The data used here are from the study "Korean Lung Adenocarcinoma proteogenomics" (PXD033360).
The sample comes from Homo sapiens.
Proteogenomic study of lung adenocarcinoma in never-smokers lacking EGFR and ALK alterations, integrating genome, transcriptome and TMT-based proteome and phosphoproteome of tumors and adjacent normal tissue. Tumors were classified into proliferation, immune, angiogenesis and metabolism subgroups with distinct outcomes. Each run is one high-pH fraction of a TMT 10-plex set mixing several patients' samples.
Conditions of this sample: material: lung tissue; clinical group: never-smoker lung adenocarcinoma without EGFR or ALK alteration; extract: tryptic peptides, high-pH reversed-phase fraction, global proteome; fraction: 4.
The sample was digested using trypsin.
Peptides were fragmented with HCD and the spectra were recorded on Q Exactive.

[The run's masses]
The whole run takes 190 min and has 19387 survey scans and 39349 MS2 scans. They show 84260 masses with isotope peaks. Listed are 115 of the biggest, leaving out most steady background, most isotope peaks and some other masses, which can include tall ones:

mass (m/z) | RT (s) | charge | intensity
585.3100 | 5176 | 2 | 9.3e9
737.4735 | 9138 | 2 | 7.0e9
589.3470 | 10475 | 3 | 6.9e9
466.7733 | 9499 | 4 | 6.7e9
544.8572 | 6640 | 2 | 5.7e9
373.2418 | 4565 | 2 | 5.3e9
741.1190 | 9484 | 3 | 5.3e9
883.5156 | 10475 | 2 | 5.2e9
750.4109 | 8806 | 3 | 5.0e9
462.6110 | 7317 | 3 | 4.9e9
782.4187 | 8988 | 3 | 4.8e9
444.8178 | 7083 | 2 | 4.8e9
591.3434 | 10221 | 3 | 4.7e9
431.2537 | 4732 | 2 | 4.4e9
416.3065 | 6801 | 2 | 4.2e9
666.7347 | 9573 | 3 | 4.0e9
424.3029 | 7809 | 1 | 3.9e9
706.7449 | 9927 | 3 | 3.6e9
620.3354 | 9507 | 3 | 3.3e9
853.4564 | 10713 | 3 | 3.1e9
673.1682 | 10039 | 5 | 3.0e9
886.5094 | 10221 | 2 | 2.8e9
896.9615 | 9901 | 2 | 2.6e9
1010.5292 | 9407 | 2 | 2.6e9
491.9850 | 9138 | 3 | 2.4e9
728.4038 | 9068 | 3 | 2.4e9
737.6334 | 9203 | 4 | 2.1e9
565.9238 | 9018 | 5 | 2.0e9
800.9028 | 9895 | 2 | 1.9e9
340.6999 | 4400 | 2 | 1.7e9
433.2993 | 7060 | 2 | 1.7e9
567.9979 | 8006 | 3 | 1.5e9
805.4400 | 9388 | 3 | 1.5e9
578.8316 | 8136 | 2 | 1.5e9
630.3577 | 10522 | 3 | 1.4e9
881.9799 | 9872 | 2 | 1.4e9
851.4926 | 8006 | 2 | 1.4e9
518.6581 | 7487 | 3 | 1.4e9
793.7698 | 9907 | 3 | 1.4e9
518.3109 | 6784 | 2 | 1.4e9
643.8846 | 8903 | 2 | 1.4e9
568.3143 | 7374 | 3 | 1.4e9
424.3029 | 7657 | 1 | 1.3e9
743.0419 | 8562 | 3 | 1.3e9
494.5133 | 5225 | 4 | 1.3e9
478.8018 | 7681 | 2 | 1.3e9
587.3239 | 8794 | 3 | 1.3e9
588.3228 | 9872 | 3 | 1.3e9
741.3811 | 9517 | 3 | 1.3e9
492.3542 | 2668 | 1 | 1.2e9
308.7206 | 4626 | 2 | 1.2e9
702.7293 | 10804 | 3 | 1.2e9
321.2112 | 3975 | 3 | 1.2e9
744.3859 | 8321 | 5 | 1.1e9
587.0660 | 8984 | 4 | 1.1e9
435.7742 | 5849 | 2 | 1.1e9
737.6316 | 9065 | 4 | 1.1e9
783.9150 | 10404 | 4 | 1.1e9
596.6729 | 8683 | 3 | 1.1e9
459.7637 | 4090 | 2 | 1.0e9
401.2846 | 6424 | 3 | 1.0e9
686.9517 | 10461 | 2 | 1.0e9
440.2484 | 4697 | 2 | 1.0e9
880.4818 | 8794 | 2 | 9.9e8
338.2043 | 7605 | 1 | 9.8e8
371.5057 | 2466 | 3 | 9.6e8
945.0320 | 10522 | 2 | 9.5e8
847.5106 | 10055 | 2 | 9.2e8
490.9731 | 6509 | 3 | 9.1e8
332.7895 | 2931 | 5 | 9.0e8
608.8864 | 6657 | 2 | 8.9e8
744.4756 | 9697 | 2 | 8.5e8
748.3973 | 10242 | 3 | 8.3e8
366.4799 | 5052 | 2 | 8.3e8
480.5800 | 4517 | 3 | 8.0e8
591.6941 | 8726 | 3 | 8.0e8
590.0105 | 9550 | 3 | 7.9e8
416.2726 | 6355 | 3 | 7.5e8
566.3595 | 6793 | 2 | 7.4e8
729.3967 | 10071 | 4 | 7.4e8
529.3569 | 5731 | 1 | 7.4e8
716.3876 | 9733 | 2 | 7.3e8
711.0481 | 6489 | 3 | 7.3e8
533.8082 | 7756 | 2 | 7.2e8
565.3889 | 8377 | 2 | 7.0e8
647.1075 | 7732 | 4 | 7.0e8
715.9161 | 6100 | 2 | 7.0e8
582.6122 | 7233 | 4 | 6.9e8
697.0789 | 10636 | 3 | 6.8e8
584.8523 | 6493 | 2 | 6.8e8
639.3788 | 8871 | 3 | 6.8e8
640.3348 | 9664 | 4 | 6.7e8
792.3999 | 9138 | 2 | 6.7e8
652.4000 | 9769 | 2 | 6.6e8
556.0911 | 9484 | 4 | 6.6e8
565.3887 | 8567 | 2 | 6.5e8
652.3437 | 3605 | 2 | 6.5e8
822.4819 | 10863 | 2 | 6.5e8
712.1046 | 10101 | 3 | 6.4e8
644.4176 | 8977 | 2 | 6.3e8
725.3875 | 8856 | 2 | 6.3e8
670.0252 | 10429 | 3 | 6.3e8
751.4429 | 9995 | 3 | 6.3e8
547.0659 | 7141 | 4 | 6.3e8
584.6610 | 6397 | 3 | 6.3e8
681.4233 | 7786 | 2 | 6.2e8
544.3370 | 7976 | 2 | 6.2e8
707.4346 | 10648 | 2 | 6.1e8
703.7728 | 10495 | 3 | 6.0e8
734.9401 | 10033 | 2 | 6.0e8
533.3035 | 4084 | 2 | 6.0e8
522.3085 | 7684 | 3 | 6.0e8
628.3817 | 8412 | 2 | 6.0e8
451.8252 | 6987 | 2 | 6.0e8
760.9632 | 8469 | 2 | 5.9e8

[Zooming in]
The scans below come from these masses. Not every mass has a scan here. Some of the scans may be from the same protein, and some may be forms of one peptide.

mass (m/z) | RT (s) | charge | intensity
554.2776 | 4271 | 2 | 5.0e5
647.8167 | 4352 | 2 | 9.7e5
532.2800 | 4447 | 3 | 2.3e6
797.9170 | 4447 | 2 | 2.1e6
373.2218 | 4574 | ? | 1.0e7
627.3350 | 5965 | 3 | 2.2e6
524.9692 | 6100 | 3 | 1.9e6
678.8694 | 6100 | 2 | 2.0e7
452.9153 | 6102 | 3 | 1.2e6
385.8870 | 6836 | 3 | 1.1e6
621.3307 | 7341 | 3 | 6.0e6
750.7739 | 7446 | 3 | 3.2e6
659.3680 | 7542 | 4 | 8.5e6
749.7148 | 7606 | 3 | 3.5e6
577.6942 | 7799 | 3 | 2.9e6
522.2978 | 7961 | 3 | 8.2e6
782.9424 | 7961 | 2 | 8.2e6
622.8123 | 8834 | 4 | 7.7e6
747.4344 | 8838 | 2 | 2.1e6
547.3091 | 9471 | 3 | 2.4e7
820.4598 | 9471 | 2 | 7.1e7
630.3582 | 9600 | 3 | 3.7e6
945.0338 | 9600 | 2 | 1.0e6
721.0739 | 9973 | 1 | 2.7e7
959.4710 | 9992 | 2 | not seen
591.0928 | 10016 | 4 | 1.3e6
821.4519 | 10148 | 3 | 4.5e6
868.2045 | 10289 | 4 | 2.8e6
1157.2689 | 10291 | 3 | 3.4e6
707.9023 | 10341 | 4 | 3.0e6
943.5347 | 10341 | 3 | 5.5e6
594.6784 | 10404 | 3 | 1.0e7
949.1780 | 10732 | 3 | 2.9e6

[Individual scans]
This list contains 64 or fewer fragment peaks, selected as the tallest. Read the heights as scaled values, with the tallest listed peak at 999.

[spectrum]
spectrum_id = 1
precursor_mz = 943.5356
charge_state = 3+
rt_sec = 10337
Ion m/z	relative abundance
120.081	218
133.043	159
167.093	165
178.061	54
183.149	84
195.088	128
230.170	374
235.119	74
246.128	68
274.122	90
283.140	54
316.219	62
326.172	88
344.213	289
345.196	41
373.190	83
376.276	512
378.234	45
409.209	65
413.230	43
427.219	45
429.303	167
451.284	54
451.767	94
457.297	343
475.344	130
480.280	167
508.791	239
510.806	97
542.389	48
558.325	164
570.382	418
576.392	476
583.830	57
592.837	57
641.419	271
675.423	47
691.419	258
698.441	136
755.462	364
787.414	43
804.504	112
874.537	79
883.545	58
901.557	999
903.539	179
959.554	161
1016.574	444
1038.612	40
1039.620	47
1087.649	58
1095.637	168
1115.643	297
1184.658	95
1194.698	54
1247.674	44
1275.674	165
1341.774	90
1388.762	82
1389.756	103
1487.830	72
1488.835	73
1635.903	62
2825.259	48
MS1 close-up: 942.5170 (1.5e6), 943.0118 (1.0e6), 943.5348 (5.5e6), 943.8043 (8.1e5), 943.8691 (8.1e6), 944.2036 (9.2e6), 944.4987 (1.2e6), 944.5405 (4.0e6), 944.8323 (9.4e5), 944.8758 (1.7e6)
What each peak is:
y6	901.557
y1	376.276
y3	576.392
b9	1016.574
b3	570.382
intact tag	230.170
b6	755.462
b2	457.297
b10	1115.643
b1	344.213
b4	641.419
y4	691.419
F immonium	120.081
y8	1095.637
a2	429.303
internal GH-CO	167.093
b11	1275.674
b8	959.554
C(cam) immonium	133.043
b5	698.441
y2	475.344
internal GH	195.088
y5	804.504
b12 13C	1389.756
y7-H2O(2+)	510.806
y10	1341.774
internal C[+57.0215]L	274.122
internal PLD	326.172
internal VC[+57.0215]L	373.190
b12	1388.762
internal HP	235.119
b13 13C	1488.835
b13	1487.830
internal C[+57.0215]L-CO	246.128
a1	316.219
y6-H2O	883.545
a10	1087.649
y6(2+)	451.284
y9	1194.698
a3	542.389
y7 13C	1039.620
internal PLDT	427.219
a11	1247.674
y7	1038.612
Ranked matches: {"[+229.1629]-NLLAGGFGGVC[+57.0215]LVFVGHPLDTVK[+229.1629]": 0.99}

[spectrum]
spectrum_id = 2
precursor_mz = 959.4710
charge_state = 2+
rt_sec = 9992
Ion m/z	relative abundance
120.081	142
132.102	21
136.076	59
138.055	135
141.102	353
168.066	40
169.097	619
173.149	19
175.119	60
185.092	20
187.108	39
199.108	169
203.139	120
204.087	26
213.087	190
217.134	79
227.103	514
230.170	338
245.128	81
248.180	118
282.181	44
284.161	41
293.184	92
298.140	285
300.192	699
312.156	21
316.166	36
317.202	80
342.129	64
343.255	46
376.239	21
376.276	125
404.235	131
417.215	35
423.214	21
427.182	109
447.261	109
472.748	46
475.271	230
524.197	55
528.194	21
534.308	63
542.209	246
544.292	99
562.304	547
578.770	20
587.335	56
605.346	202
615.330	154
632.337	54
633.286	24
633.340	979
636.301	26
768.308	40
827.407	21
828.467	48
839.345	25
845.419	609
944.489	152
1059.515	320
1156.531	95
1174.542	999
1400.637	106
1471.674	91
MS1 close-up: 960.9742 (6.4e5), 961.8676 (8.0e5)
What each peak is:
b10	1174.542
b5	633.340
y3	300.192
internal AP	169.097
b7	845.419
b4	562.304
internal PE	227.103
internal AP-CO	141.102
intact tag	230.170
b9	1059.515
internal PEA	298.140
internal PDVDD	542.209
b3	475.271
a5	605.346
internal PD	213.087
internal PE-CO	199.108
b5-H2O	615.330
b8	944.489
F immonium	120.081
b2	404.235
y2	203.139
y4	447.261
internal PDVD	427.182
b12	1400.637
b4-H2O	544.292
b10-H2O	1156.531
b13	1471.674
internal FP	245.128
b1	317.202
internal FP-CO	217.134
internal DPE	342.129
a4	534.308
y3-H2O	282.181
internal AFP	316.166
internal PDV	312.156
a2	376.239
y1	132.102
b7-H2O	827.407
internal PD-CO	185.092
Ranked matches: {"[+229.1629]-SSASAPDVDDPEAFPAL": 0.99}

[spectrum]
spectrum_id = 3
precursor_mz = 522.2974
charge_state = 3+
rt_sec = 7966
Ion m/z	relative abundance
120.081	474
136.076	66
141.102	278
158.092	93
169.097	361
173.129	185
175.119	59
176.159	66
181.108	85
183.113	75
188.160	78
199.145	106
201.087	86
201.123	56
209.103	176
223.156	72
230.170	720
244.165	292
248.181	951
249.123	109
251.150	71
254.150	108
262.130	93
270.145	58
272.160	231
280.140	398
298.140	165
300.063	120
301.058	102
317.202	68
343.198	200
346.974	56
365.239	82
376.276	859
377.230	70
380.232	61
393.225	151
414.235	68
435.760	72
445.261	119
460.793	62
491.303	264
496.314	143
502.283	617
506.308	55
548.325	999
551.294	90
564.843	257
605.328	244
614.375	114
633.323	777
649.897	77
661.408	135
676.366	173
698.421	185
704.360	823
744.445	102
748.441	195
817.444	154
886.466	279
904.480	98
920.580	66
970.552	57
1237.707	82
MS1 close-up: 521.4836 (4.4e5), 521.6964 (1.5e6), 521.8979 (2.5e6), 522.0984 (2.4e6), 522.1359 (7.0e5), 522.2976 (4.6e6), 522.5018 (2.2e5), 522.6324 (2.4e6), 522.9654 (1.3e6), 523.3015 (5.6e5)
What each peak is:
y3	548.325
y1	376.276
b5	704.360
b4	633.323
intact tag	230.170
b3	502.283
b7-H2O	886.466
y2	491.303
a4	605.328
internal ALS	272.160
y5	748.441
a5	676.366
b6	817.444
y4	661.408
b2	445.261
internal ALS-H2O	254.150
b7	904.480
b1	317.202
Ranked matches: {"[+229.1629]-SQGMALSLGDK[+229.1629]": 0.99}

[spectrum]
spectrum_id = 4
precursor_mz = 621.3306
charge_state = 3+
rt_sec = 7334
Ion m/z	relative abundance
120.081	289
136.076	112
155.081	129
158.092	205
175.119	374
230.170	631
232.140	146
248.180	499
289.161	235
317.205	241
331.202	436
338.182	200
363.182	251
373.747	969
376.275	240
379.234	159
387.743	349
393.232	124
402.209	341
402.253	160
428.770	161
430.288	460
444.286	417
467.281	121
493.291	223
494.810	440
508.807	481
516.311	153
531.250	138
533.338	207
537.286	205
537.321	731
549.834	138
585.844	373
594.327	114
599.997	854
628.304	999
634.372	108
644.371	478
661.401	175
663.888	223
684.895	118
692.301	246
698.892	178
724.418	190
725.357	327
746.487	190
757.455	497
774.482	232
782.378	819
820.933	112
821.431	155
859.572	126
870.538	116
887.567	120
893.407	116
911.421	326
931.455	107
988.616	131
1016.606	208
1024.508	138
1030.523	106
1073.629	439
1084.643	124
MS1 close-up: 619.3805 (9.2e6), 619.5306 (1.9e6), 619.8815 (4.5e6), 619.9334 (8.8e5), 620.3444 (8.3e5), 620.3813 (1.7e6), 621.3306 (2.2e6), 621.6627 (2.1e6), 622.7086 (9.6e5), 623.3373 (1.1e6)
What each peak is:
y6-CH4SO	628.304
prec-CH4SO(3+)	599.997
y8-CH4SO	782.378
b7(2+)	537.321
intact tag	230.170
b4-NH3	757.455
b6(2+)	508.807
b3-NH3	644.371
b7	1073.629
b3(2+)	331.202
b5(2+)	444.286
y1	175.119
b8(2+)	585.844
b4(2+)	387.743
y4-CH4SO	402.209
y7-CH4SO	725.357
y9-CH4SO	911.421
F immonium	120.081
y6	692.301
b4	774.482
b6	1016.606
b2	533.338
y1-NH3	158.092
a4	746.487
b10(2+)	698.892
b3	661.401
b4-NH3(2+)	379.234
b2-NH3	516.311
y2	232.140
y5-CH4SO	531.250
y10-CH4SO	1024.508
a6	988.616
a5	859.572
b5	887.567
b5-NH3	870.538
b9(2+)	634.372
Ranked matches: {"[+229.1629]-RFQLLEGPPESM[+15.9949]GR": 0.99}

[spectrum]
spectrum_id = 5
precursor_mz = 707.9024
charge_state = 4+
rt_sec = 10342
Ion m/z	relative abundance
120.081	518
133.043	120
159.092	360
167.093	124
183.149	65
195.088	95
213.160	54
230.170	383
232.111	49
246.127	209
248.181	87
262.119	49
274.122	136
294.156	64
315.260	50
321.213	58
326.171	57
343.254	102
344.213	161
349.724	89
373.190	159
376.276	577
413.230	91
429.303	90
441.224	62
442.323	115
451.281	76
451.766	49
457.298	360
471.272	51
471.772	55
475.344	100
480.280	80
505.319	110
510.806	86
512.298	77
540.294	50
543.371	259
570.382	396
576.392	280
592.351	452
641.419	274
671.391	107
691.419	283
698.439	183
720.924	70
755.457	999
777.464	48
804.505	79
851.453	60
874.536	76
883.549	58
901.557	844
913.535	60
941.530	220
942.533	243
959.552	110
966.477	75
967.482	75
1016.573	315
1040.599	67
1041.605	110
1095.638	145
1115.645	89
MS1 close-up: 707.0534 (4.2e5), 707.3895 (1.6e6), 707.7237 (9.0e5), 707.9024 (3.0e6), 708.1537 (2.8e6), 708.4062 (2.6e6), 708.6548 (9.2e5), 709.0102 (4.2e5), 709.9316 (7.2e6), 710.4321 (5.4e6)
The same neutral mass as scan 1, in a different charge state and at about the same time. Recurring here: scan 1's y1, y2, y3, y4, y5, y6, y6(2+) and y8.
What each peak is:
b6	755.457
y6	901.557
y1	376.276
F immonium	120.081
b3	570.382
intact tag	230.170
b2	457.298
b9	1016.573
y4	691.419
y3	576.392
b4	641.419
b8-NH3	942.533
internal C[+57.0215]L-CO	246.127
b5	698.439
b1	344.213
internal VC[+57.0215]L	373.190
y8	1095.638
internal C[+57.0215]L	274.122
internal GH-CO	167.093
C(cam) immonium	133.043
b8	959.552
y10(2+)	671.391
y2	475.344
internal GH	195.088
a2	429.303
b10	1115.645
y7-H2O(2+)	510.806
y5	804.505
y6(2+)	451.281
y11(2+)	720.924
internal VGH	294.156
internal FVGH	441.224
y6-H2O	883.549
internal PLD	326.171
internal LV	213.160
internal GGF	262.119
y12(2+)	777.464
Ranked matches: {"[+229.1629]-NLLAGGFGGVC[+57.0215]LVFVGHPLDTVK[+229.1629]": 0.99}
Probable co-eluting peptide: [+229.1629]-IVTPDWVLDC[+57.0215]VSEK[+229.1629] (3+, m/z 707.05): b2 442.323, y2 505.319, b3 543.371, y3 592.351, y5 851.453, b6 941.530, y6 966.477, b7 1040.599

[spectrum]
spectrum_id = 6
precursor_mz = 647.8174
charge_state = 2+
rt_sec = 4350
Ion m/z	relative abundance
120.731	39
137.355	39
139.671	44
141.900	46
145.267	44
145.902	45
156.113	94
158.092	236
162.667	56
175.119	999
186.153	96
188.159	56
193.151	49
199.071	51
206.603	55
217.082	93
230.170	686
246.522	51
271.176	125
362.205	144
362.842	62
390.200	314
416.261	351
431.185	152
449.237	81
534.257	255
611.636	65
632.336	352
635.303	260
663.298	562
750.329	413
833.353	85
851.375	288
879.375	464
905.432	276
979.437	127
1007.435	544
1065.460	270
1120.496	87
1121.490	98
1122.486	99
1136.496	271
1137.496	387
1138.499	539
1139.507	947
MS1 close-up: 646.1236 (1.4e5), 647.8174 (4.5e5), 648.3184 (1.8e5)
What each peak is:
y1	175.119
intact tag	230.170
b4	663.298
b7	1007.435
b6	879.375
b5	750.329
y5	632.336
y3	416.261
b1	390.200
a6	851.375
y8	905.432
a4	635.303
b3	534.257
y1-NH3	158.092
a1	362.205
a7	979.437
y2-NH3	271.176
internal ES	217.082
a2	449.237
internal ES-H2O	199.071
Ranked matches: {"[+229.1629]-C[+57.0215]SGESEQLR": 0.99}

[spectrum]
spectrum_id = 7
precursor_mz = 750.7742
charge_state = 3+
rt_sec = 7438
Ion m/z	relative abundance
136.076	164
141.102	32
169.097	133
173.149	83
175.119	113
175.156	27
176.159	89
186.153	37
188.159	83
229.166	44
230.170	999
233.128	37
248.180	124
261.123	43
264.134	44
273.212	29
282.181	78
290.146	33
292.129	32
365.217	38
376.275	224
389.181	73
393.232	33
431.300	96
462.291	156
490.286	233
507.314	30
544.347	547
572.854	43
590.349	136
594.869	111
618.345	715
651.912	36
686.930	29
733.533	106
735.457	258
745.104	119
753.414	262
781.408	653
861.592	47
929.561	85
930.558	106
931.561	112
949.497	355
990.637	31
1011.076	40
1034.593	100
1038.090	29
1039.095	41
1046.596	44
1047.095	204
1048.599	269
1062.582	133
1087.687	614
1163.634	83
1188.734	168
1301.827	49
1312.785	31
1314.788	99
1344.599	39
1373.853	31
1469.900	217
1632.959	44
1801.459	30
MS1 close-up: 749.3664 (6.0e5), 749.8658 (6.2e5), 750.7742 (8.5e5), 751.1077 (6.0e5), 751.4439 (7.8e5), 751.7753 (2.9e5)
What each peak is:
intact tag	230.170
b3	618.345
b4	781.408
y5	1087.687
y5(2+)	544.347
b6	949.497
a4	753.414
y9(2+)	735.457
b2	490.286
y1	376.275
y9	1469.900
y6	1188.734
Y immonium	136.076
a2	462.291
a3	590.349
internal PA	169.097
b7	1062.582
prec-NH3(3+)	745.104
y6(2+)	594.869
y2	733.533
a7	1034.593
y3(2+)	431.300
b8	1163.634
internal PAL	282.181
internal QYP	389.181
y7	1301.827
y3	861.592
y10	1632.959
internal YQ-CO	264.134
internal YP	261.123
internal YP-CO	233.128
internal PA-CO	141.102
internal YQ	292.129
y4	990.637
y8(2+)	686.930
Ranked matches: {"[+229.1629]-PYQYPALTPEQK[+229.1629]K[+229.1629]": 0.99}

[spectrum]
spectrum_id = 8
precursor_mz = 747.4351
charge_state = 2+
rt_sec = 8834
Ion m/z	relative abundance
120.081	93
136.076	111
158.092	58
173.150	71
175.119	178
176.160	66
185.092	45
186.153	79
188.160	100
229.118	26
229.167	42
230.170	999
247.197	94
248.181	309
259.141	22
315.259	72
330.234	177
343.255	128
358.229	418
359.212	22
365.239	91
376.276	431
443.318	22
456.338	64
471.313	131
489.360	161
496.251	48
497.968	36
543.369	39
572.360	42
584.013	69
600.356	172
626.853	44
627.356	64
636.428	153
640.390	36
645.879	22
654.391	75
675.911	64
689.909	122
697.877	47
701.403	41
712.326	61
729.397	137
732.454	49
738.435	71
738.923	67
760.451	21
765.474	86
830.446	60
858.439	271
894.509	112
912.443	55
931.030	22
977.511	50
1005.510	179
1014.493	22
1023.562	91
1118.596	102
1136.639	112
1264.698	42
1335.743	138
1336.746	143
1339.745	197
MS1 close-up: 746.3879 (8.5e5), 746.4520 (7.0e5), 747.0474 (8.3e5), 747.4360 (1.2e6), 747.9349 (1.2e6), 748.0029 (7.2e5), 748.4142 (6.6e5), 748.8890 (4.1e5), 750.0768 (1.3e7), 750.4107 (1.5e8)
What each peak is:
intact tag	230.170
y1	376.276
b1	358.229
b5	858.439
b6	1005.510
a1	330.234
b3	600.356
y2	489.360
y3	636.428
b4	729.397
b2	471.313
y5	894.509
y7	1136.639
b7	1118.596
F immonium	120.081
y6	1023.562
y4	765.474
prec-H2O(2+)	738.435
prec-NH3(2+)	738.923
a5	830.446
a6	977.511
a3	572.360
a4	701.403
a2	443.318
Ranked matches: {"[+229.1629]-QLEEEFLK[+229.1629]": 0.99}

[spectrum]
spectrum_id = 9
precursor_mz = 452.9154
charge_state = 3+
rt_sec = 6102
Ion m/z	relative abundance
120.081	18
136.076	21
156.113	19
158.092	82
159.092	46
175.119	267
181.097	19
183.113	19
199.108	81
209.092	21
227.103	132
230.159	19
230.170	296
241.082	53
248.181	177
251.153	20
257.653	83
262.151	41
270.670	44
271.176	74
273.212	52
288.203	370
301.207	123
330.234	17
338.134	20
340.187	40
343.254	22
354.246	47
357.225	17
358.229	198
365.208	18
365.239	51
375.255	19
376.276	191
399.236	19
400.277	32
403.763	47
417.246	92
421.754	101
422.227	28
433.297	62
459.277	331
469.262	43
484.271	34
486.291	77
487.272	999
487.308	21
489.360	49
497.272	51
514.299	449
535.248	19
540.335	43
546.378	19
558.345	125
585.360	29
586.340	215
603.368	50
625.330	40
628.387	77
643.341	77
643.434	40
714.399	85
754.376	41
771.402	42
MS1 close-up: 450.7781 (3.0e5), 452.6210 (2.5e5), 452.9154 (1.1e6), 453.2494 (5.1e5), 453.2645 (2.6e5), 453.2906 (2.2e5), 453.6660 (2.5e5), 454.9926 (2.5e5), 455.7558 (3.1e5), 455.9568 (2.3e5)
What each peak is:
b3	487.272
y4	514.299
y2	288.203
a3	459.277
intact tag	230.170
y1	175.119
b4	586.340
b2	358.229
internal EP	227.103
a4	558.345
b1	301.207
y3	417.246
b5	714.399
y4(2+)	257.653
y1-NH3	158.092
internal EP-CO	199.108
y5	643.341
y2-NH3	271.176
a1	273.212
y4-NH3	497.272
b3-H2O	469.262
y6	771.402
y6-NH3	754.376
internal PEL	340.187
y5-H2O	625.330
internal EP-H2O	209.092
y3-H2O	399.236
a2	330.234
Ranked matches: {"[+229.1629]-AGEVQEPELR": 0.99}

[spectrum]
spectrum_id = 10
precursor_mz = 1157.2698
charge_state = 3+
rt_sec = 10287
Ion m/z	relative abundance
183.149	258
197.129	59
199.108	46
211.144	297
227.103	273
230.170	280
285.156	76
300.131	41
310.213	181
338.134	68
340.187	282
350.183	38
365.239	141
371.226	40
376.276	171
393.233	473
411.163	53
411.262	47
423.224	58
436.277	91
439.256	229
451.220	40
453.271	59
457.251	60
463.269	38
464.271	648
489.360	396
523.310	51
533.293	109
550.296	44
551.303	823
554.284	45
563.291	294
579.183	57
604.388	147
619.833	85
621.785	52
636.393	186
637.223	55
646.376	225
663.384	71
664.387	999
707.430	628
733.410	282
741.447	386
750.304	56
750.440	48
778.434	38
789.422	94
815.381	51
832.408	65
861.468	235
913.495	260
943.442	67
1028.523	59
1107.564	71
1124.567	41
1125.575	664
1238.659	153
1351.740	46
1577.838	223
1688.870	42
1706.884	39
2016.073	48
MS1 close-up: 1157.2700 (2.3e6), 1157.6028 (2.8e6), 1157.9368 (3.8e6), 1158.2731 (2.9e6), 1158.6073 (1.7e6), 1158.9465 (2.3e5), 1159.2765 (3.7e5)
What each peak is:
b4	664.387
b3	551.303
y8	1125.575
b2	464.271
b1	393.233
y2	489.360
y4	741.447
internal PI	211.144
y8(2+)	563.291
internal PEI	340.187
intact tag	230.170
internal EP	227.103
y6	913.495
internal PI-CO	183.149
internal PIVE	439.256
b4-H2O	646.376
y12	1577.838
a4	636.393
internal IVP	310.213
y1	376.276
y9	1238.659
y3	604.388
a1	365.239
b3-H2O	533.293
y12(2+)	789.422
a2	436.277
y9(2+)	619.833
internal NGI	285.156
y8-H2O	1107.564
b6	943.442
y6(2+)	457.251
y7	1028.523
internal PEIL	453.271
internal VP	197.129
internal PDGDHD	637.223
b5	815.381
a3	523.310
y16	2016.073
internal EP-CO	199.108
y10	1351.740
y8-H2O(2+)	554.284
y13-H2O	1688.870
internal QNG	300.131
y4(2+)	371.226
y13	1706.884
Ranked matches: {"[+229.1629]-YASIC[+47.9847]QQNGIVPIVEPEILPDGDHDLK[+229.1629]": 0.90}

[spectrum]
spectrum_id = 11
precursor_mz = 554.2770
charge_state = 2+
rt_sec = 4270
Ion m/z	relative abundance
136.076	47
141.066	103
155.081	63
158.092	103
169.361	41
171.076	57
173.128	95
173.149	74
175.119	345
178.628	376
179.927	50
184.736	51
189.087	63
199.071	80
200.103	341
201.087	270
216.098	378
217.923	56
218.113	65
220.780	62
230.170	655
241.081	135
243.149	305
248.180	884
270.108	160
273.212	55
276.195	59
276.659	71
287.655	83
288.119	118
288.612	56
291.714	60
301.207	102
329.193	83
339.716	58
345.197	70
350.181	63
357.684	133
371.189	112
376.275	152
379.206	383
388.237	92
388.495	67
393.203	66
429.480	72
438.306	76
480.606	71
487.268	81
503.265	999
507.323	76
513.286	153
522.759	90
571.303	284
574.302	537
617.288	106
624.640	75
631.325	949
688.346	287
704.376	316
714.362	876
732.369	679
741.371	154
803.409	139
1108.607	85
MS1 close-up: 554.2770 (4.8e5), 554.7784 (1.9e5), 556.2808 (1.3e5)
What each peak is:
b3	503.265
b5	631.325
b6-H2O	714.362
b6	732.369
intact tag	230.170
b4	574.302
y2-H2O	200.103
a6	704.376
y2-NH3	201.087
b7	803.409
y3-NH3	288.119
b1	301.207
b2	388.237
y2	218.113
a1	273.212
Ranked matches: {"[+229.1629]-ASDAGTASQA": 0.99}

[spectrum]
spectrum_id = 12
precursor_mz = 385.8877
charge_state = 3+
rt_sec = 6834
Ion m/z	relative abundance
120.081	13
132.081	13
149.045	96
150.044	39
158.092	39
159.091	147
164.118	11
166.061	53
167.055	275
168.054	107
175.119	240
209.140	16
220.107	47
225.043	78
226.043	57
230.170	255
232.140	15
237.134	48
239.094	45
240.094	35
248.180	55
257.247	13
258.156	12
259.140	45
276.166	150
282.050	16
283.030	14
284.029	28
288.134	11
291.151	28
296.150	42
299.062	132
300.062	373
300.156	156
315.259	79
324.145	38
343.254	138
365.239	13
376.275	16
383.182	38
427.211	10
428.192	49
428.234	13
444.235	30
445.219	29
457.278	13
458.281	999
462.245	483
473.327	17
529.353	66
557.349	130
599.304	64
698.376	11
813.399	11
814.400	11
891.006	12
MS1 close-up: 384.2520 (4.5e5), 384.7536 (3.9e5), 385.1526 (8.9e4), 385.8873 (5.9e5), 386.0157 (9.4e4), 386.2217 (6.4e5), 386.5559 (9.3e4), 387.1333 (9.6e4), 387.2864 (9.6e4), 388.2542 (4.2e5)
What each peak is:
b2	458.281
y3	462.245
intact tag	230.170
y1	175.119
y4(2+)	300.156
y2	276.166
W immonium	159.091
b1	343.254
b3	557.349
a1	315.259
a3	529.353
y4	599.304
internal VH	237.134
y2-NH3	259.140
internal HW-CO	296.150
y1-NH3	158.092
internal HW	324.145
y3-H2O	444.235
y3-NH3	445.219
y4-H2O(2+)	291.151
internal VH-CO	209.140
y2-H2O	258.156
y5	698.376
y6 13C	814.400
y6	813.399
internal WT	288.134
Ranked matches: {"[+229.1629]-IDVHWTR": 0.99}

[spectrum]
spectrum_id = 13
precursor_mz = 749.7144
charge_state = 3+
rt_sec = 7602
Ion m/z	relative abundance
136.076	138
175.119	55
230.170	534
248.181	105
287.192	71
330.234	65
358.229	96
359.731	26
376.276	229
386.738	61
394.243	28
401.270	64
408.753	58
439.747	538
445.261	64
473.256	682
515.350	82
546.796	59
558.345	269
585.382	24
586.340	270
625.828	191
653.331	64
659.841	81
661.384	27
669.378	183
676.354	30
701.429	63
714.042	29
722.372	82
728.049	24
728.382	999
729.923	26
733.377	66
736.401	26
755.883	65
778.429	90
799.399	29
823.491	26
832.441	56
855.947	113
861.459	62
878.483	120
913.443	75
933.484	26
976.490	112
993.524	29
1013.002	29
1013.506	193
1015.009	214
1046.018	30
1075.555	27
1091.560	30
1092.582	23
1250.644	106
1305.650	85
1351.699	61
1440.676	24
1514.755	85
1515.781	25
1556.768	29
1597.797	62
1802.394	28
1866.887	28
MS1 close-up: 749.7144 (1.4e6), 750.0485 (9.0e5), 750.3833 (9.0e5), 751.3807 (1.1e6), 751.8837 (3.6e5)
What each peak is:
prec-CH4SO(3+)	728.382
b3	473.256
y4(2+)	439.747
intact tag	230.170
b4	586.340
a4	558.345
y1	376.276
y8(2+)	625.828
b5-CH4SO	669.378
Y immonium	136.076
y4	878.483
y5-NH3	976.490
y8	1250.644
b2	358.229
b11-CH4SO	1305.650
y10	1514.755
y2-NH3	515.350
b1	287.192
b5	733.377
a2	330.234
a3	445.261
y3-NH3	701.429
y4-NH3	861.459
y11-CH4SO	1597.797
y9	1351.699
y6(2+)	546.796
b6-CH4SO	832.441
y9(2+)	676.354
b9-CH4SO	1091.560
y6-NH3	1075.555
b7-CH4SO	933.484
y3(2+)	359.731
y6	1092.582
Ranked matches: {"[+229.1629]-GADIM[+15.9949]YTGTVDC[+57.0215]WRK[+229.1629]": 0.99}

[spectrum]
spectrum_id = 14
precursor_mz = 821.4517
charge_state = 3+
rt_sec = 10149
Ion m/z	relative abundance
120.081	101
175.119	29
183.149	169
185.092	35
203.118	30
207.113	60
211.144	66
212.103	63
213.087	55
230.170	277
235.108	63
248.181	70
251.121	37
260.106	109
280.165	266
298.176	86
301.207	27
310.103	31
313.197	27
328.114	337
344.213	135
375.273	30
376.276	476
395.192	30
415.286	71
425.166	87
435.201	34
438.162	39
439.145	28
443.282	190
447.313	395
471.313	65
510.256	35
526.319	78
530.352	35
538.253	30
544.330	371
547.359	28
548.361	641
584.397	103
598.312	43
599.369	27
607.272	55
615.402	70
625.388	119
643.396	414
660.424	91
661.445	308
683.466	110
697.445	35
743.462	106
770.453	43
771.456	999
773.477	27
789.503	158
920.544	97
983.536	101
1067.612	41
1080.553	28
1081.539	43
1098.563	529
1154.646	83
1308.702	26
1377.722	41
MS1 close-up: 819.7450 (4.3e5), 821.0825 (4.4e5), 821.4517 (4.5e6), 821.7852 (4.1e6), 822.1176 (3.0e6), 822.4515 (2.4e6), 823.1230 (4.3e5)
What each peak is:
b5	771.456
y3	548.361
b8	1098.563
y1	376.276
b4	643.396
y2	447.313
b3	544.330
internal PDD	328.114
y4	661.445
intact tag	230.170
internal PIS-H2O	280.165
b2	443.282
internal PI-CO	183.149
y5	789.503
b1	344.213
b4-H2O	625.388
internal MQ	260.106
a5	743.462
F immonium	120.081
b7	983.536
y6	920.544
internal PDDP	425.166
internal PIS	298.176
y8	1154.646
b3-H2O	526.319
a2	415.286
a4	615.402
internal PI	211.144
internal SF	235.108
internal SF-CO	207.113
internal PD	213.087
b8-NH3	1081.539
b11-H2O	1377.722
y7	1067.612
y3-H2O	530.352
internal PD-CO	185.092
internal PDDPI	538.253
b8-H2O	1080.553
b10	1308.702
Ranked matches: {"[+229.1629]-NVTVQPDDPISFMQLTAK[+229.1629]": 0.99}

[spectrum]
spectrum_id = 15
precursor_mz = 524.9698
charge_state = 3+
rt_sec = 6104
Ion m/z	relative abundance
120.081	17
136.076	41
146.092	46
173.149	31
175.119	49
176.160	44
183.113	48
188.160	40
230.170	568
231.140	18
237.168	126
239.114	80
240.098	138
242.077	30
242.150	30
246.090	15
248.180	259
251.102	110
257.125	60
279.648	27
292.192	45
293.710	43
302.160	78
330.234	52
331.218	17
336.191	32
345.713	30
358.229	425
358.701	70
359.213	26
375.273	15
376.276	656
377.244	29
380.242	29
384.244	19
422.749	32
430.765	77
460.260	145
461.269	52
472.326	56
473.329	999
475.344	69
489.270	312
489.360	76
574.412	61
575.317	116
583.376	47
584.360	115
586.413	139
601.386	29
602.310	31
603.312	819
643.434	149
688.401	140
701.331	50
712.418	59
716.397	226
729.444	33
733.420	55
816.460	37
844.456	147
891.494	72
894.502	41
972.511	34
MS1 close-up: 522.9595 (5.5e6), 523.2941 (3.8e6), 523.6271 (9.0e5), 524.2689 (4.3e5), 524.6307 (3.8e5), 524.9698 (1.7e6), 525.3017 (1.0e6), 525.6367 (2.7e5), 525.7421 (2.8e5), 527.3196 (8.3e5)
What each peak is:
y2	473.329
b3	603.312
y1	376.276
intact tag	230.170
b1	358.229
b2	489.270
b4	716.397
b5	844.456
a4	688.401
y2(2+)	237.168
a3	575.317
y3-NH3	584.360
internal QQ	257.125
y4-NH3	712.418
a2	461.269
a1	330.234
y3-H2O	583.376
a5	816.460
b6	972.511
y4	729.444
internal LQ	242.150
y3	601.386
internal MN	246.090
Ranked matches: {"[+229.1629]-QMNLQQQPK[+229.1629]": 0.99}

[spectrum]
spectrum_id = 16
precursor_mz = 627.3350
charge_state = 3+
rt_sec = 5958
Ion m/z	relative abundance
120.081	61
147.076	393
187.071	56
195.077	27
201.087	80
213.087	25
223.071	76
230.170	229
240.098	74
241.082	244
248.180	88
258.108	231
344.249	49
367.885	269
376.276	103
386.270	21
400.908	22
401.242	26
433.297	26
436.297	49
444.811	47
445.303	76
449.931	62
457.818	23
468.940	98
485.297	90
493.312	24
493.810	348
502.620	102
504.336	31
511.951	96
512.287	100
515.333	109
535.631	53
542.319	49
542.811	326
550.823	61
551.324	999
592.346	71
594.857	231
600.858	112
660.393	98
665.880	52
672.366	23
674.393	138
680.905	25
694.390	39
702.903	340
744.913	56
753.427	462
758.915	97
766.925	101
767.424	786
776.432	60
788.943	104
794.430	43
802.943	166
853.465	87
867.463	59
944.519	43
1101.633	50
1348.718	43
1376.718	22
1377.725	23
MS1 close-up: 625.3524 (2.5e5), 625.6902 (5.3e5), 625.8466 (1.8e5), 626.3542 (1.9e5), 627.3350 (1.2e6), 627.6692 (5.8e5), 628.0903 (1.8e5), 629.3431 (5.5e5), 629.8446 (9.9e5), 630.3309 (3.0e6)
What each peak is:
b5(2+)	551.324
b9(2+)	767.424
y1	147.076
b4(2+)	493.810
b8(2+)	702.903
b5-NH3(2+)	542.811
y2-H2O	258.108
intact tag	230.170
b10(2+)	802.943
b7(2+)	674.393
b6(2+)	600.858
b9-NH3(2+)	758.915
b4-NH3(2+)	485.297
internal EA	201.087
b6-NH3(2+)	592.346
F immonium	120.081
b11(2+)	867.463
internal GE	187.071
b7-NH3(2+)	665.880
b5	1101.633
b3(2+)	436.297
b5-H2O(2+)	542.319
b10-NH3(2+)	794.430
b8-NH3(2+)	694.390
b1	386.270
Ranked matches: {"[+229.1629]-RK[+229.1629]QN[+0.9840]DVFGEAEQ": 0.95}

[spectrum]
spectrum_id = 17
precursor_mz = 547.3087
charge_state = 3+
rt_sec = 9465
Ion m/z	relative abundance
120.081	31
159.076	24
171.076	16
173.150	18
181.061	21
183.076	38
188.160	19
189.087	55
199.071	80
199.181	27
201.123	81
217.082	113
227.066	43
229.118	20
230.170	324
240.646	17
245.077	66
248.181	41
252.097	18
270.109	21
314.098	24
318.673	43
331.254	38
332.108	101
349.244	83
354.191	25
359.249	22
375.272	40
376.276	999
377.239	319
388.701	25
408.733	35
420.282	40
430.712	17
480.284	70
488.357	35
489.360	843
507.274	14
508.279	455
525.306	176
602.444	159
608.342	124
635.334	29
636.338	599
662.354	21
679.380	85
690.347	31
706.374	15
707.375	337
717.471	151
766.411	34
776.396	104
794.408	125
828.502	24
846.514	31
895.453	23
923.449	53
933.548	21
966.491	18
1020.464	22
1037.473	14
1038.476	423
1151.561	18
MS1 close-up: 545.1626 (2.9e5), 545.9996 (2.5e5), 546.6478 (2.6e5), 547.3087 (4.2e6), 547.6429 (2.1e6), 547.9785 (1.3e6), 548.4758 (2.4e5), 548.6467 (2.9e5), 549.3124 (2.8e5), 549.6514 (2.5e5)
What each peak is:
y1	376.276
y2	489.360
b3	636.338
b2	508.279
b7	1038.476
b4	707.375
intact tag	230.170
b1	377.239
y3	602.444
y4	717.471
b5	794.408
a3	608.342
internal SE	217.082
b5-H2O	776.396
internal SED	332.108
a4	679.380
a1	349.244
internal DL-CO	201.123
internal SE-H2O	199.071
a2	480.284
internal ED	245.077
internal SE-CO	189.087
b6	923.449
internal ED-H2O	227.066
a5	766.411
y5	846.514
F immonium	120.081
b4-NH3	690.347
internal SED-H2O	314.098
y5-H2O	828.502
internal AS	159.076
a6	895.453
b7-H2O	1020.464
y1-NH3	359.249
y6	933.548
internal DL	229.118
b8	1151.561
Ranked matches: {"[+229.1629]-FMQASEDLLK[+229.1629]": 0.99}

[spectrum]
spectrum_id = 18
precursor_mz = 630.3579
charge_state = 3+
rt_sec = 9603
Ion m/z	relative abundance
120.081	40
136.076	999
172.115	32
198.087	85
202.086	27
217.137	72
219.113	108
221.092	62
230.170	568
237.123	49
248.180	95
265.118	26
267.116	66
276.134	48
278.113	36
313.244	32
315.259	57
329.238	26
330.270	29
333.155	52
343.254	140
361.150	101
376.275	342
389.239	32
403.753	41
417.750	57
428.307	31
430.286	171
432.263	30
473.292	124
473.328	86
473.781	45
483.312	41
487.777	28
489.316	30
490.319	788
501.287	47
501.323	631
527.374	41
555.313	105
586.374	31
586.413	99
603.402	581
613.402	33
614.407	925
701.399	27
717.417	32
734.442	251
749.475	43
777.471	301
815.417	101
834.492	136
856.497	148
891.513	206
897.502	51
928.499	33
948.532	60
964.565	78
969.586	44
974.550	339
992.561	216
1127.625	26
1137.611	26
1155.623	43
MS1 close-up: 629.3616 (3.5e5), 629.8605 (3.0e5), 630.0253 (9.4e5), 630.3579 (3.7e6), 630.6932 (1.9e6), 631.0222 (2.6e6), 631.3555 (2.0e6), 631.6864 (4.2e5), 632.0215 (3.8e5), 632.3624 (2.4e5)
What each peak is:
Y immonium	136.076
b4	614.407
y2	490.319
b3	501.323
y3	603.402
intact tag	230.170
y1	376.275
b8-H2O	974.550
b5	777.471
y4	734.442
b8	992.561
b7	891.513
b2	430.286
b1	343.254
b6	834.492
y2-NH3	473.292
a4	586.413
a3	473.328
a8	964.565
internal YG	221.092
a1	315.259
y5	897.502
internal TY-CO	237.123
b9	1155.623
a5	749.475
b3-H2O	483.312
internal YGG	278.113
y4-NH3	717.417
y3-NH3	586.374
b9-H2O	1137.611
a9	1127.625
internal TY	265.118
Ranked matches: {"[+229.1629]-LSAIYGGTYMLNK[+229.1629]": 0.99}

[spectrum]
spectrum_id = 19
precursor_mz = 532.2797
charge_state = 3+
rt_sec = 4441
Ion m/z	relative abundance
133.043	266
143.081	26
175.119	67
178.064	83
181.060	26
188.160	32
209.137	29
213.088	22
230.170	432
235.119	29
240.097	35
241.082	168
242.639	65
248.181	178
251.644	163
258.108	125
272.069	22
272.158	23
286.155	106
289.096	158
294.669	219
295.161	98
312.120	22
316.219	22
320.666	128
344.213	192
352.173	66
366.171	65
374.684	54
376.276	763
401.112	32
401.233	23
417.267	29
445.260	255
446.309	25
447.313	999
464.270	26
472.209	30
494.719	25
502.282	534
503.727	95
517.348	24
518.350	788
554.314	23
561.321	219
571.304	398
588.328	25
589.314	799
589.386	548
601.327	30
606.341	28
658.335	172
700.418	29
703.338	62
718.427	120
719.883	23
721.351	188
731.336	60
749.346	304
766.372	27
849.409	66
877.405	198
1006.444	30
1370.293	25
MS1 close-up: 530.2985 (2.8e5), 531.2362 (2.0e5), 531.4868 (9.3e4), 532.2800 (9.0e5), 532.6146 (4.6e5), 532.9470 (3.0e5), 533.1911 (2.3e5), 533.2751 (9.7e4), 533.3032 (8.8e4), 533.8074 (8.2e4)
What each peak is:
y2	447.313
b4	589.314
y3	518.350
y1	376.276
y4	589.386
b3	502.282
intact tag	230.170
b4-H2O	571.304
b5	749.346
C(cam) immonium	133.043
b2	445.260
a4	561.321
b6	877.405
b1	344.213
a5	721.351
internal C[+57.0215]Q	289.096
internal QE	258.108
y5	718.427
a6	849.409
b5-H2O	731.336
internal QE-H2O	240.097
b7	1006.444
a2	417.267
y5-H2O	700.418
internal AA	143.081
a1	316.219
Ranked matches: {"[+229.1629]-NTGSC[+57.0215]QEAAAK[+229.1629]": 0.99}

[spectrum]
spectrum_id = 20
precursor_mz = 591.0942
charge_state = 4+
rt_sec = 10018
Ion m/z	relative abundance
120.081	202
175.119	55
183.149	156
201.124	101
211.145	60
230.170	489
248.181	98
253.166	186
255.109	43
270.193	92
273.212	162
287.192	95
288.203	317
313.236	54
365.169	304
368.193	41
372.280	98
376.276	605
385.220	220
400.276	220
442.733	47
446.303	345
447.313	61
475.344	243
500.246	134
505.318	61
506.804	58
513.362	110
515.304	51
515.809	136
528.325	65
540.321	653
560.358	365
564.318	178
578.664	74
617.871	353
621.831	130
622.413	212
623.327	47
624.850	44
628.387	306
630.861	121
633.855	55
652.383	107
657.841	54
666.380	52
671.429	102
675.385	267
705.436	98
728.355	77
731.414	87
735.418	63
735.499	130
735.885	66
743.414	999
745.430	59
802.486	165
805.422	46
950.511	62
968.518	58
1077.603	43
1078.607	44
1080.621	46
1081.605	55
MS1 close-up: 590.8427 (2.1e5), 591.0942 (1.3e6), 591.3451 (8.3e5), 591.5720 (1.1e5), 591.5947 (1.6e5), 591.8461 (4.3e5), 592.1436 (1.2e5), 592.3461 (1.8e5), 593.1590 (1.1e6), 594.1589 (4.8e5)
What each peak is:
b5	743.414
y11(3+)	540.321
y1	376.276
intact tag	230.170
y7(2+)	560.358
y8(2+)	617.871
y5(2+)	446.303
b4	628.387
y9(2+)	675.385
y2	475.344
internal DLR	385.220
b2	400.276
y3	622.413
F immonium	120.081
b8(2+)	564.318
internal DDLR	500.246
b9(2+)	621.831
y4	735.499
b3	513.362
a2	372.280
b1	287.192
internal LR	270.193
y12(3+)	578.664
b11(2+)	735.885
b7(2+)	506.804
y9-H2O(2+)	666.380
b12-NH3(2+)	805.422
Ranked matches: {"[+229.1629]-GLLDDLRN[+0.9840]DLDRLFVK[+229.1629]": 0.99}

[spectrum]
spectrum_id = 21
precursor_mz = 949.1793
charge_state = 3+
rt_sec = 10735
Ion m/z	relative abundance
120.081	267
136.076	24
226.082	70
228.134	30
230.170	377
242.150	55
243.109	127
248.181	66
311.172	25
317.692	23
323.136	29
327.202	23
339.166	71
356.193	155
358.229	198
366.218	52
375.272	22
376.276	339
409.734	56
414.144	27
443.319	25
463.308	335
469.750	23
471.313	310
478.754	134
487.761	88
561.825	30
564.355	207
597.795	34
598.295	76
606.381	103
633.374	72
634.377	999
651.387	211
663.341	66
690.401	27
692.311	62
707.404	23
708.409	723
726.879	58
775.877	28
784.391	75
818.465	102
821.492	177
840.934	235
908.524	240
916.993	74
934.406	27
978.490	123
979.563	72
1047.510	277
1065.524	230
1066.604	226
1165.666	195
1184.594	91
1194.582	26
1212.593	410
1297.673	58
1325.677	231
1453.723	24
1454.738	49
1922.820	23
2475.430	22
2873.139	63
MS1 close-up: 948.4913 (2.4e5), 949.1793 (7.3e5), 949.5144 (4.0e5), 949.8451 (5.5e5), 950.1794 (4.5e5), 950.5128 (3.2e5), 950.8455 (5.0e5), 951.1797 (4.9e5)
What each peak is:
b3	634.377
y5	708.409
b8	1212.593
intact tag	230.170
y1	376.276
y2	463.308
b2	471.313
b7-H2O	1047.510
F immonium	120.081
y7	908.524
b9	1325.677
b7	1065.524
y9	1066.604
y4	651.387
y3	564.355
b1	358.229
y10	1165.666
y6	821.492
internal IQN	356.193
internal QN	243.109
b6	978.490
a3	606.381
b5	818.465
a8	1184.594
y8	979.563
y4-H2O	633.374
internal PSC[+57.0215]SFI	692.311
internal IQ	242.150
internal NL	228.134
y5-H2O	690.401
b8-H2O	1194.582
a2	443.319
b10	1453.723
Y immonium	136.076
internal NLV	327.202
Ranked matches: {"[+229.1629]-QLYPSC[+57.0215]SFIQNLVSASLGSTSK[+229.1629]": 0.99}

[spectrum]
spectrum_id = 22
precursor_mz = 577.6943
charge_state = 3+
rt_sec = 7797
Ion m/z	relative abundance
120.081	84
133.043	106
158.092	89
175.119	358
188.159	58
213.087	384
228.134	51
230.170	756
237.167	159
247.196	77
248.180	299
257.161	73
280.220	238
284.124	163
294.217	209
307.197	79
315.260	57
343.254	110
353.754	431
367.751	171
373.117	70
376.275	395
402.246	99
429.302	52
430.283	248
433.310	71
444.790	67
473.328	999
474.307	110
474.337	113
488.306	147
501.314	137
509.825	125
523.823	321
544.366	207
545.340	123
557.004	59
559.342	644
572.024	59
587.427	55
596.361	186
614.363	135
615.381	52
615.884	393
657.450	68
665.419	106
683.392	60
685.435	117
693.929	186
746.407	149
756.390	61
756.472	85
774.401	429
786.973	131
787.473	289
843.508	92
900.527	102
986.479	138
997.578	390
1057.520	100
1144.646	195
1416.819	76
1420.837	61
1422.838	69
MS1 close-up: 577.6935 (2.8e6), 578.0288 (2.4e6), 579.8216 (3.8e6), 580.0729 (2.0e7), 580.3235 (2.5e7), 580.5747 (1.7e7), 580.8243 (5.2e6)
What each peak is:
intact tag	230.170
b7(2+)	559.342
b8(2+)	615.884
y11	997.578
y1	175.119
b6(2+)	523.823
b1(2+)	294.217
y12	1144.646
b10(2+)	693.929
b2(2+)	367.751
b5(2+)	488.306
y5	501.314
y7	685.435
b9(2+)	665.419
y10	900.527
y4	402.246
y9	843.508
y1-NH3	158.092
y8	756.472
F immonium	120.081
y2-NH3	257.161
b4(2+)	444.790
prec-NH3(3+)	572.024
b1	587.427
internal VGA	228.134
Ranked matches: {"[+229.1629]-K[+229.1629]FPGSAALVGAVR": 0.99}

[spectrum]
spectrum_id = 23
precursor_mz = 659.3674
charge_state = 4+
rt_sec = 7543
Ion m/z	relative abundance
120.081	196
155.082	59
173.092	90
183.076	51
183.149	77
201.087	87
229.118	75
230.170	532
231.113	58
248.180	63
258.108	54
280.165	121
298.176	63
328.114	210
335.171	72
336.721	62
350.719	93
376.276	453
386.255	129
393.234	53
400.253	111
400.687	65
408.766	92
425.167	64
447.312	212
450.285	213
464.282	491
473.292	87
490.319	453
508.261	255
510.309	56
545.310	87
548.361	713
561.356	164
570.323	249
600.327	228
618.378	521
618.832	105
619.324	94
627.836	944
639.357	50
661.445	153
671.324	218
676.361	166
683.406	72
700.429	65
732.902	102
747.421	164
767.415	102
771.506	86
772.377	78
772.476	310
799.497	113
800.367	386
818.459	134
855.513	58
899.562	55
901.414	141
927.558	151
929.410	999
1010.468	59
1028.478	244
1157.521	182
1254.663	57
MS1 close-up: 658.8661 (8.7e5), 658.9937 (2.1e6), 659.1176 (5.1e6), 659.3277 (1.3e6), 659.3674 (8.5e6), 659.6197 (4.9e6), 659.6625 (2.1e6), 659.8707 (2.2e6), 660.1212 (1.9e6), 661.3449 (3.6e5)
Against scan 14, the neutral mass is about 172.11 Da heavier. Shared peaks include scan 14's y1, y2, y3 and y4.
What each peak is:
b9(2+)	627.836
y3	548.361
intact tag	230.170
b6(2+)	464.282
y1	376.276
y5-NH3	772.476
b8(2+)	570.323
y2	447.312
internal PDD	328.114
F immonium	120.081
b10(2+)	676.361
y4	661.445
b6	927.558
internal PIS-H2O	280.165
b5	799.497
b5(2+)	400.253
b9-H2O(2+)	618.832
b12-H2O(2+)	767.415
b11(2+)	732.902
b9-NH3(2+)	619.324
b4(2+)	350.719
internal TA	173.092
a5	771.506
b4-NH3	683.406
b4	700.429
internal PDDP	425.167
internal PIS	298.176
internal TA-H2O	155.082
b9	1254.663
a6	899.562
Ranked matches: {"[+229.1629]-RNVTVQPDDPISFM[+15.9949]QLTAK[+229.1629]": 0.90}
Probable co-eluting peptide: [+229.1629]-YDYEEVEAEGANK[+229.1629] (3+, m/z 658.99): y2 490.319, b2 508.261, y3 561.356, y4 618.378, b3 671.324, y5 747.421, b4 800.367, y6 818.459, b5 929.410, b6 1028.478, b7 1157.521

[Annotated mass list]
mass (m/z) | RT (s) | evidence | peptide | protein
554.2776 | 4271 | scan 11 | [+229.1629]-ASDAGTASQA | DIDO1
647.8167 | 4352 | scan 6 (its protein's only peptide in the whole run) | [+229.1629]-C[+57.0215]SGESEQLR | ADAMTSL4 (rests on one peptide)
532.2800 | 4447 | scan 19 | [+229.1629]-NTGSC[+57.0215]QEAAAK[+229.1629] | SPTLC2
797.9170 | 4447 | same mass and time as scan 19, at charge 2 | [+229.1629]-NTGSC[+57.0215]QEAAAK[+229.1629] | SPTLC2
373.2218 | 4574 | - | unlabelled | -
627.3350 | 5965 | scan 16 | [+229.1629]-RK[+229.1629]QN[+0.9840]DVFGEAEQ | GDI1
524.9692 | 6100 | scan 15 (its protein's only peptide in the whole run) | [+229.1629]-QMNLQQQPK[+229.1629] | PAK1 (or a close relative) (rests on one peptide)
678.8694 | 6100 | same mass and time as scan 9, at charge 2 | [+229.1629]-AGEVQEPELR | AZGP1
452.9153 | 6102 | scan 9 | [+229.1629]-AGEVQEPELR | AZGP1
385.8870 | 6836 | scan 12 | [+229.1629]-IDVHWTR | AZGP1
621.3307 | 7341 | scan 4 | [+229.1629]-RFQLLEGPPESM[+15.9949]GR | GDI1
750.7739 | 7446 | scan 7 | [+229.1629]-PYQYPALTPEQK[+229.1629]K[+229.1629] | ALDOA
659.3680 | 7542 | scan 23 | [+229.1629]-RNVTVQPDDPISFM[+15.9949]QLTAK[+229.1629] | COPB1
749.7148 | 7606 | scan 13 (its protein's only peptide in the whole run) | [+229.1629]-GADIM[+15.9949]YTGTVDC[+57.0215]WRK[+229.1629] | SLC25A4 (or a close relative) (rests on one peptide)
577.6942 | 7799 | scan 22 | [+229.1629]-K[+229.1629]FPGSAALVGAVR | DIDO1
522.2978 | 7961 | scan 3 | [+229.1629]-SQGMALSLGDK[+229.1629] | COPB1
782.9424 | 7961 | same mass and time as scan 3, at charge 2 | [+229.1629]-SQGMALSLGDK[+229.1629] | COPB1
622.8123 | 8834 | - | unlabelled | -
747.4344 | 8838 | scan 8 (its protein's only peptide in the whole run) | [+229.1629]-QLEEEFLK[+229.1629] | PTPN7 (rests on one peptide)
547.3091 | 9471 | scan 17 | [+229.1629]-FMQASEDLLK[+229.1629] | NME2 (or a close relative)
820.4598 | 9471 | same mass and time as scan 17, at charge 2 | [+229.1629]-FMQASEDLLK[+229.1629] | NME2 (or a close relative)
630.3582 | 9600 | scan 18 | [+229.1629]-LSAIYGGTYMLNK[+229.1629] | GDI1 (or a close relative)
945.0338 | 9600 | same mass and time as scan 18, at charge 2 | [+229.1629]-LSAIYGGTYMLNK[+229.1629] | GDI1 (or a close relative)
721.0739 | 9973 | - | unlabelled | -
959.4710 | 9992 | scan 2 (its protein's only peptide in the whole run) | [+229.1629]-SSASAPDVDDPEAFPAL | SERBP1 (rests on one peptide)
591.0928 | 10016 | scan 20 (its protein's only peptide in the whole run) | [+229.1629]-GLLDDLRN[+0.9840]DLDRLFVK[+229.1629] | CKAP4 (rests on one peptide)
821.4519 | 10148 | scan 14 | [+229.1629]-NVTVQPDDPISFMQLTAK[+229.1629] | COPB1
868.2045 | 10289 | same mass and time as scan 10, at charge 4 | [+229.1629]-YASIC[+47.9847]QQNGIVPIVEPEILPDGDHDLK[+229.1629] | ALDOA (or a close relative)
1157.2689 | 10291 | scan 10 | [+229.1629]-YASIC[+47.9847]QQNGIVPIVEPEILPDGDHDLK[+229.1629] | ALDOA (or a close relative)
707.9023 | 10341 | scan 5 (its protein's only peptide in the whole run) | [+229.1629]-NLLAGGFGGVC[+57.0215]LVFVGHPLDTVK[+229.1629] | SLC25A20 (rests on one peptide)
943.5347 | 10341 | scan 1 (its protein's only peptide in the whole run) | [+229.1629]-NLLAGGFGGVC[+57.0215]LVFVGHPLDTVK[+229.1629] | SLC25A20 (rests on one peptide)
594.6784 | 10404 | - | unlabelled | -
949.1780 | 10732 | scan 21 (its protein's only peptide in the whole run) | [+229.1629]-QLYPSC[+57.0215]SFIQNLVSASLGSTSK[+229.1629] | BIRC2 (rests on one peptide)

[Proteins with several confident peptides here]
- Scans 3, 14 and 23: 3 peptides of Coatomer subunit beta (COPB1, P53618). These scans cover residues 661-679 and 933-943 of its 953 residues.
- Scans 4, 16 and 18: 3 peptides of Rab GDP dissociation inhibitor alpha (GDI1, P31150). These scans cover residues 55-68, 241-253 and 436-447 of its 447 residues. 1 of the peptides could also come from a close relative.
- Scans 7 and 10: 2 peptides of Fructose-bisphosphate aldolase A (ALDOA, P04075). These scans cover residues 2-14 and 174-200 of its 364 residues. 1 of the peptides could also come from a close relative.
- Scans 9 and 12: 2 peptides of Zinc-alpha-2-glycoprotein (AZGP1, P25311). These scans cover residues 235-251 of its 298 residues.
- Scans 11 and 22: 2 peptides of Death-inducer obliterator 1 (DIDO1, Q9BTC0). These scans cover residues 627-639 and 2231-2240 of its 2240 residues.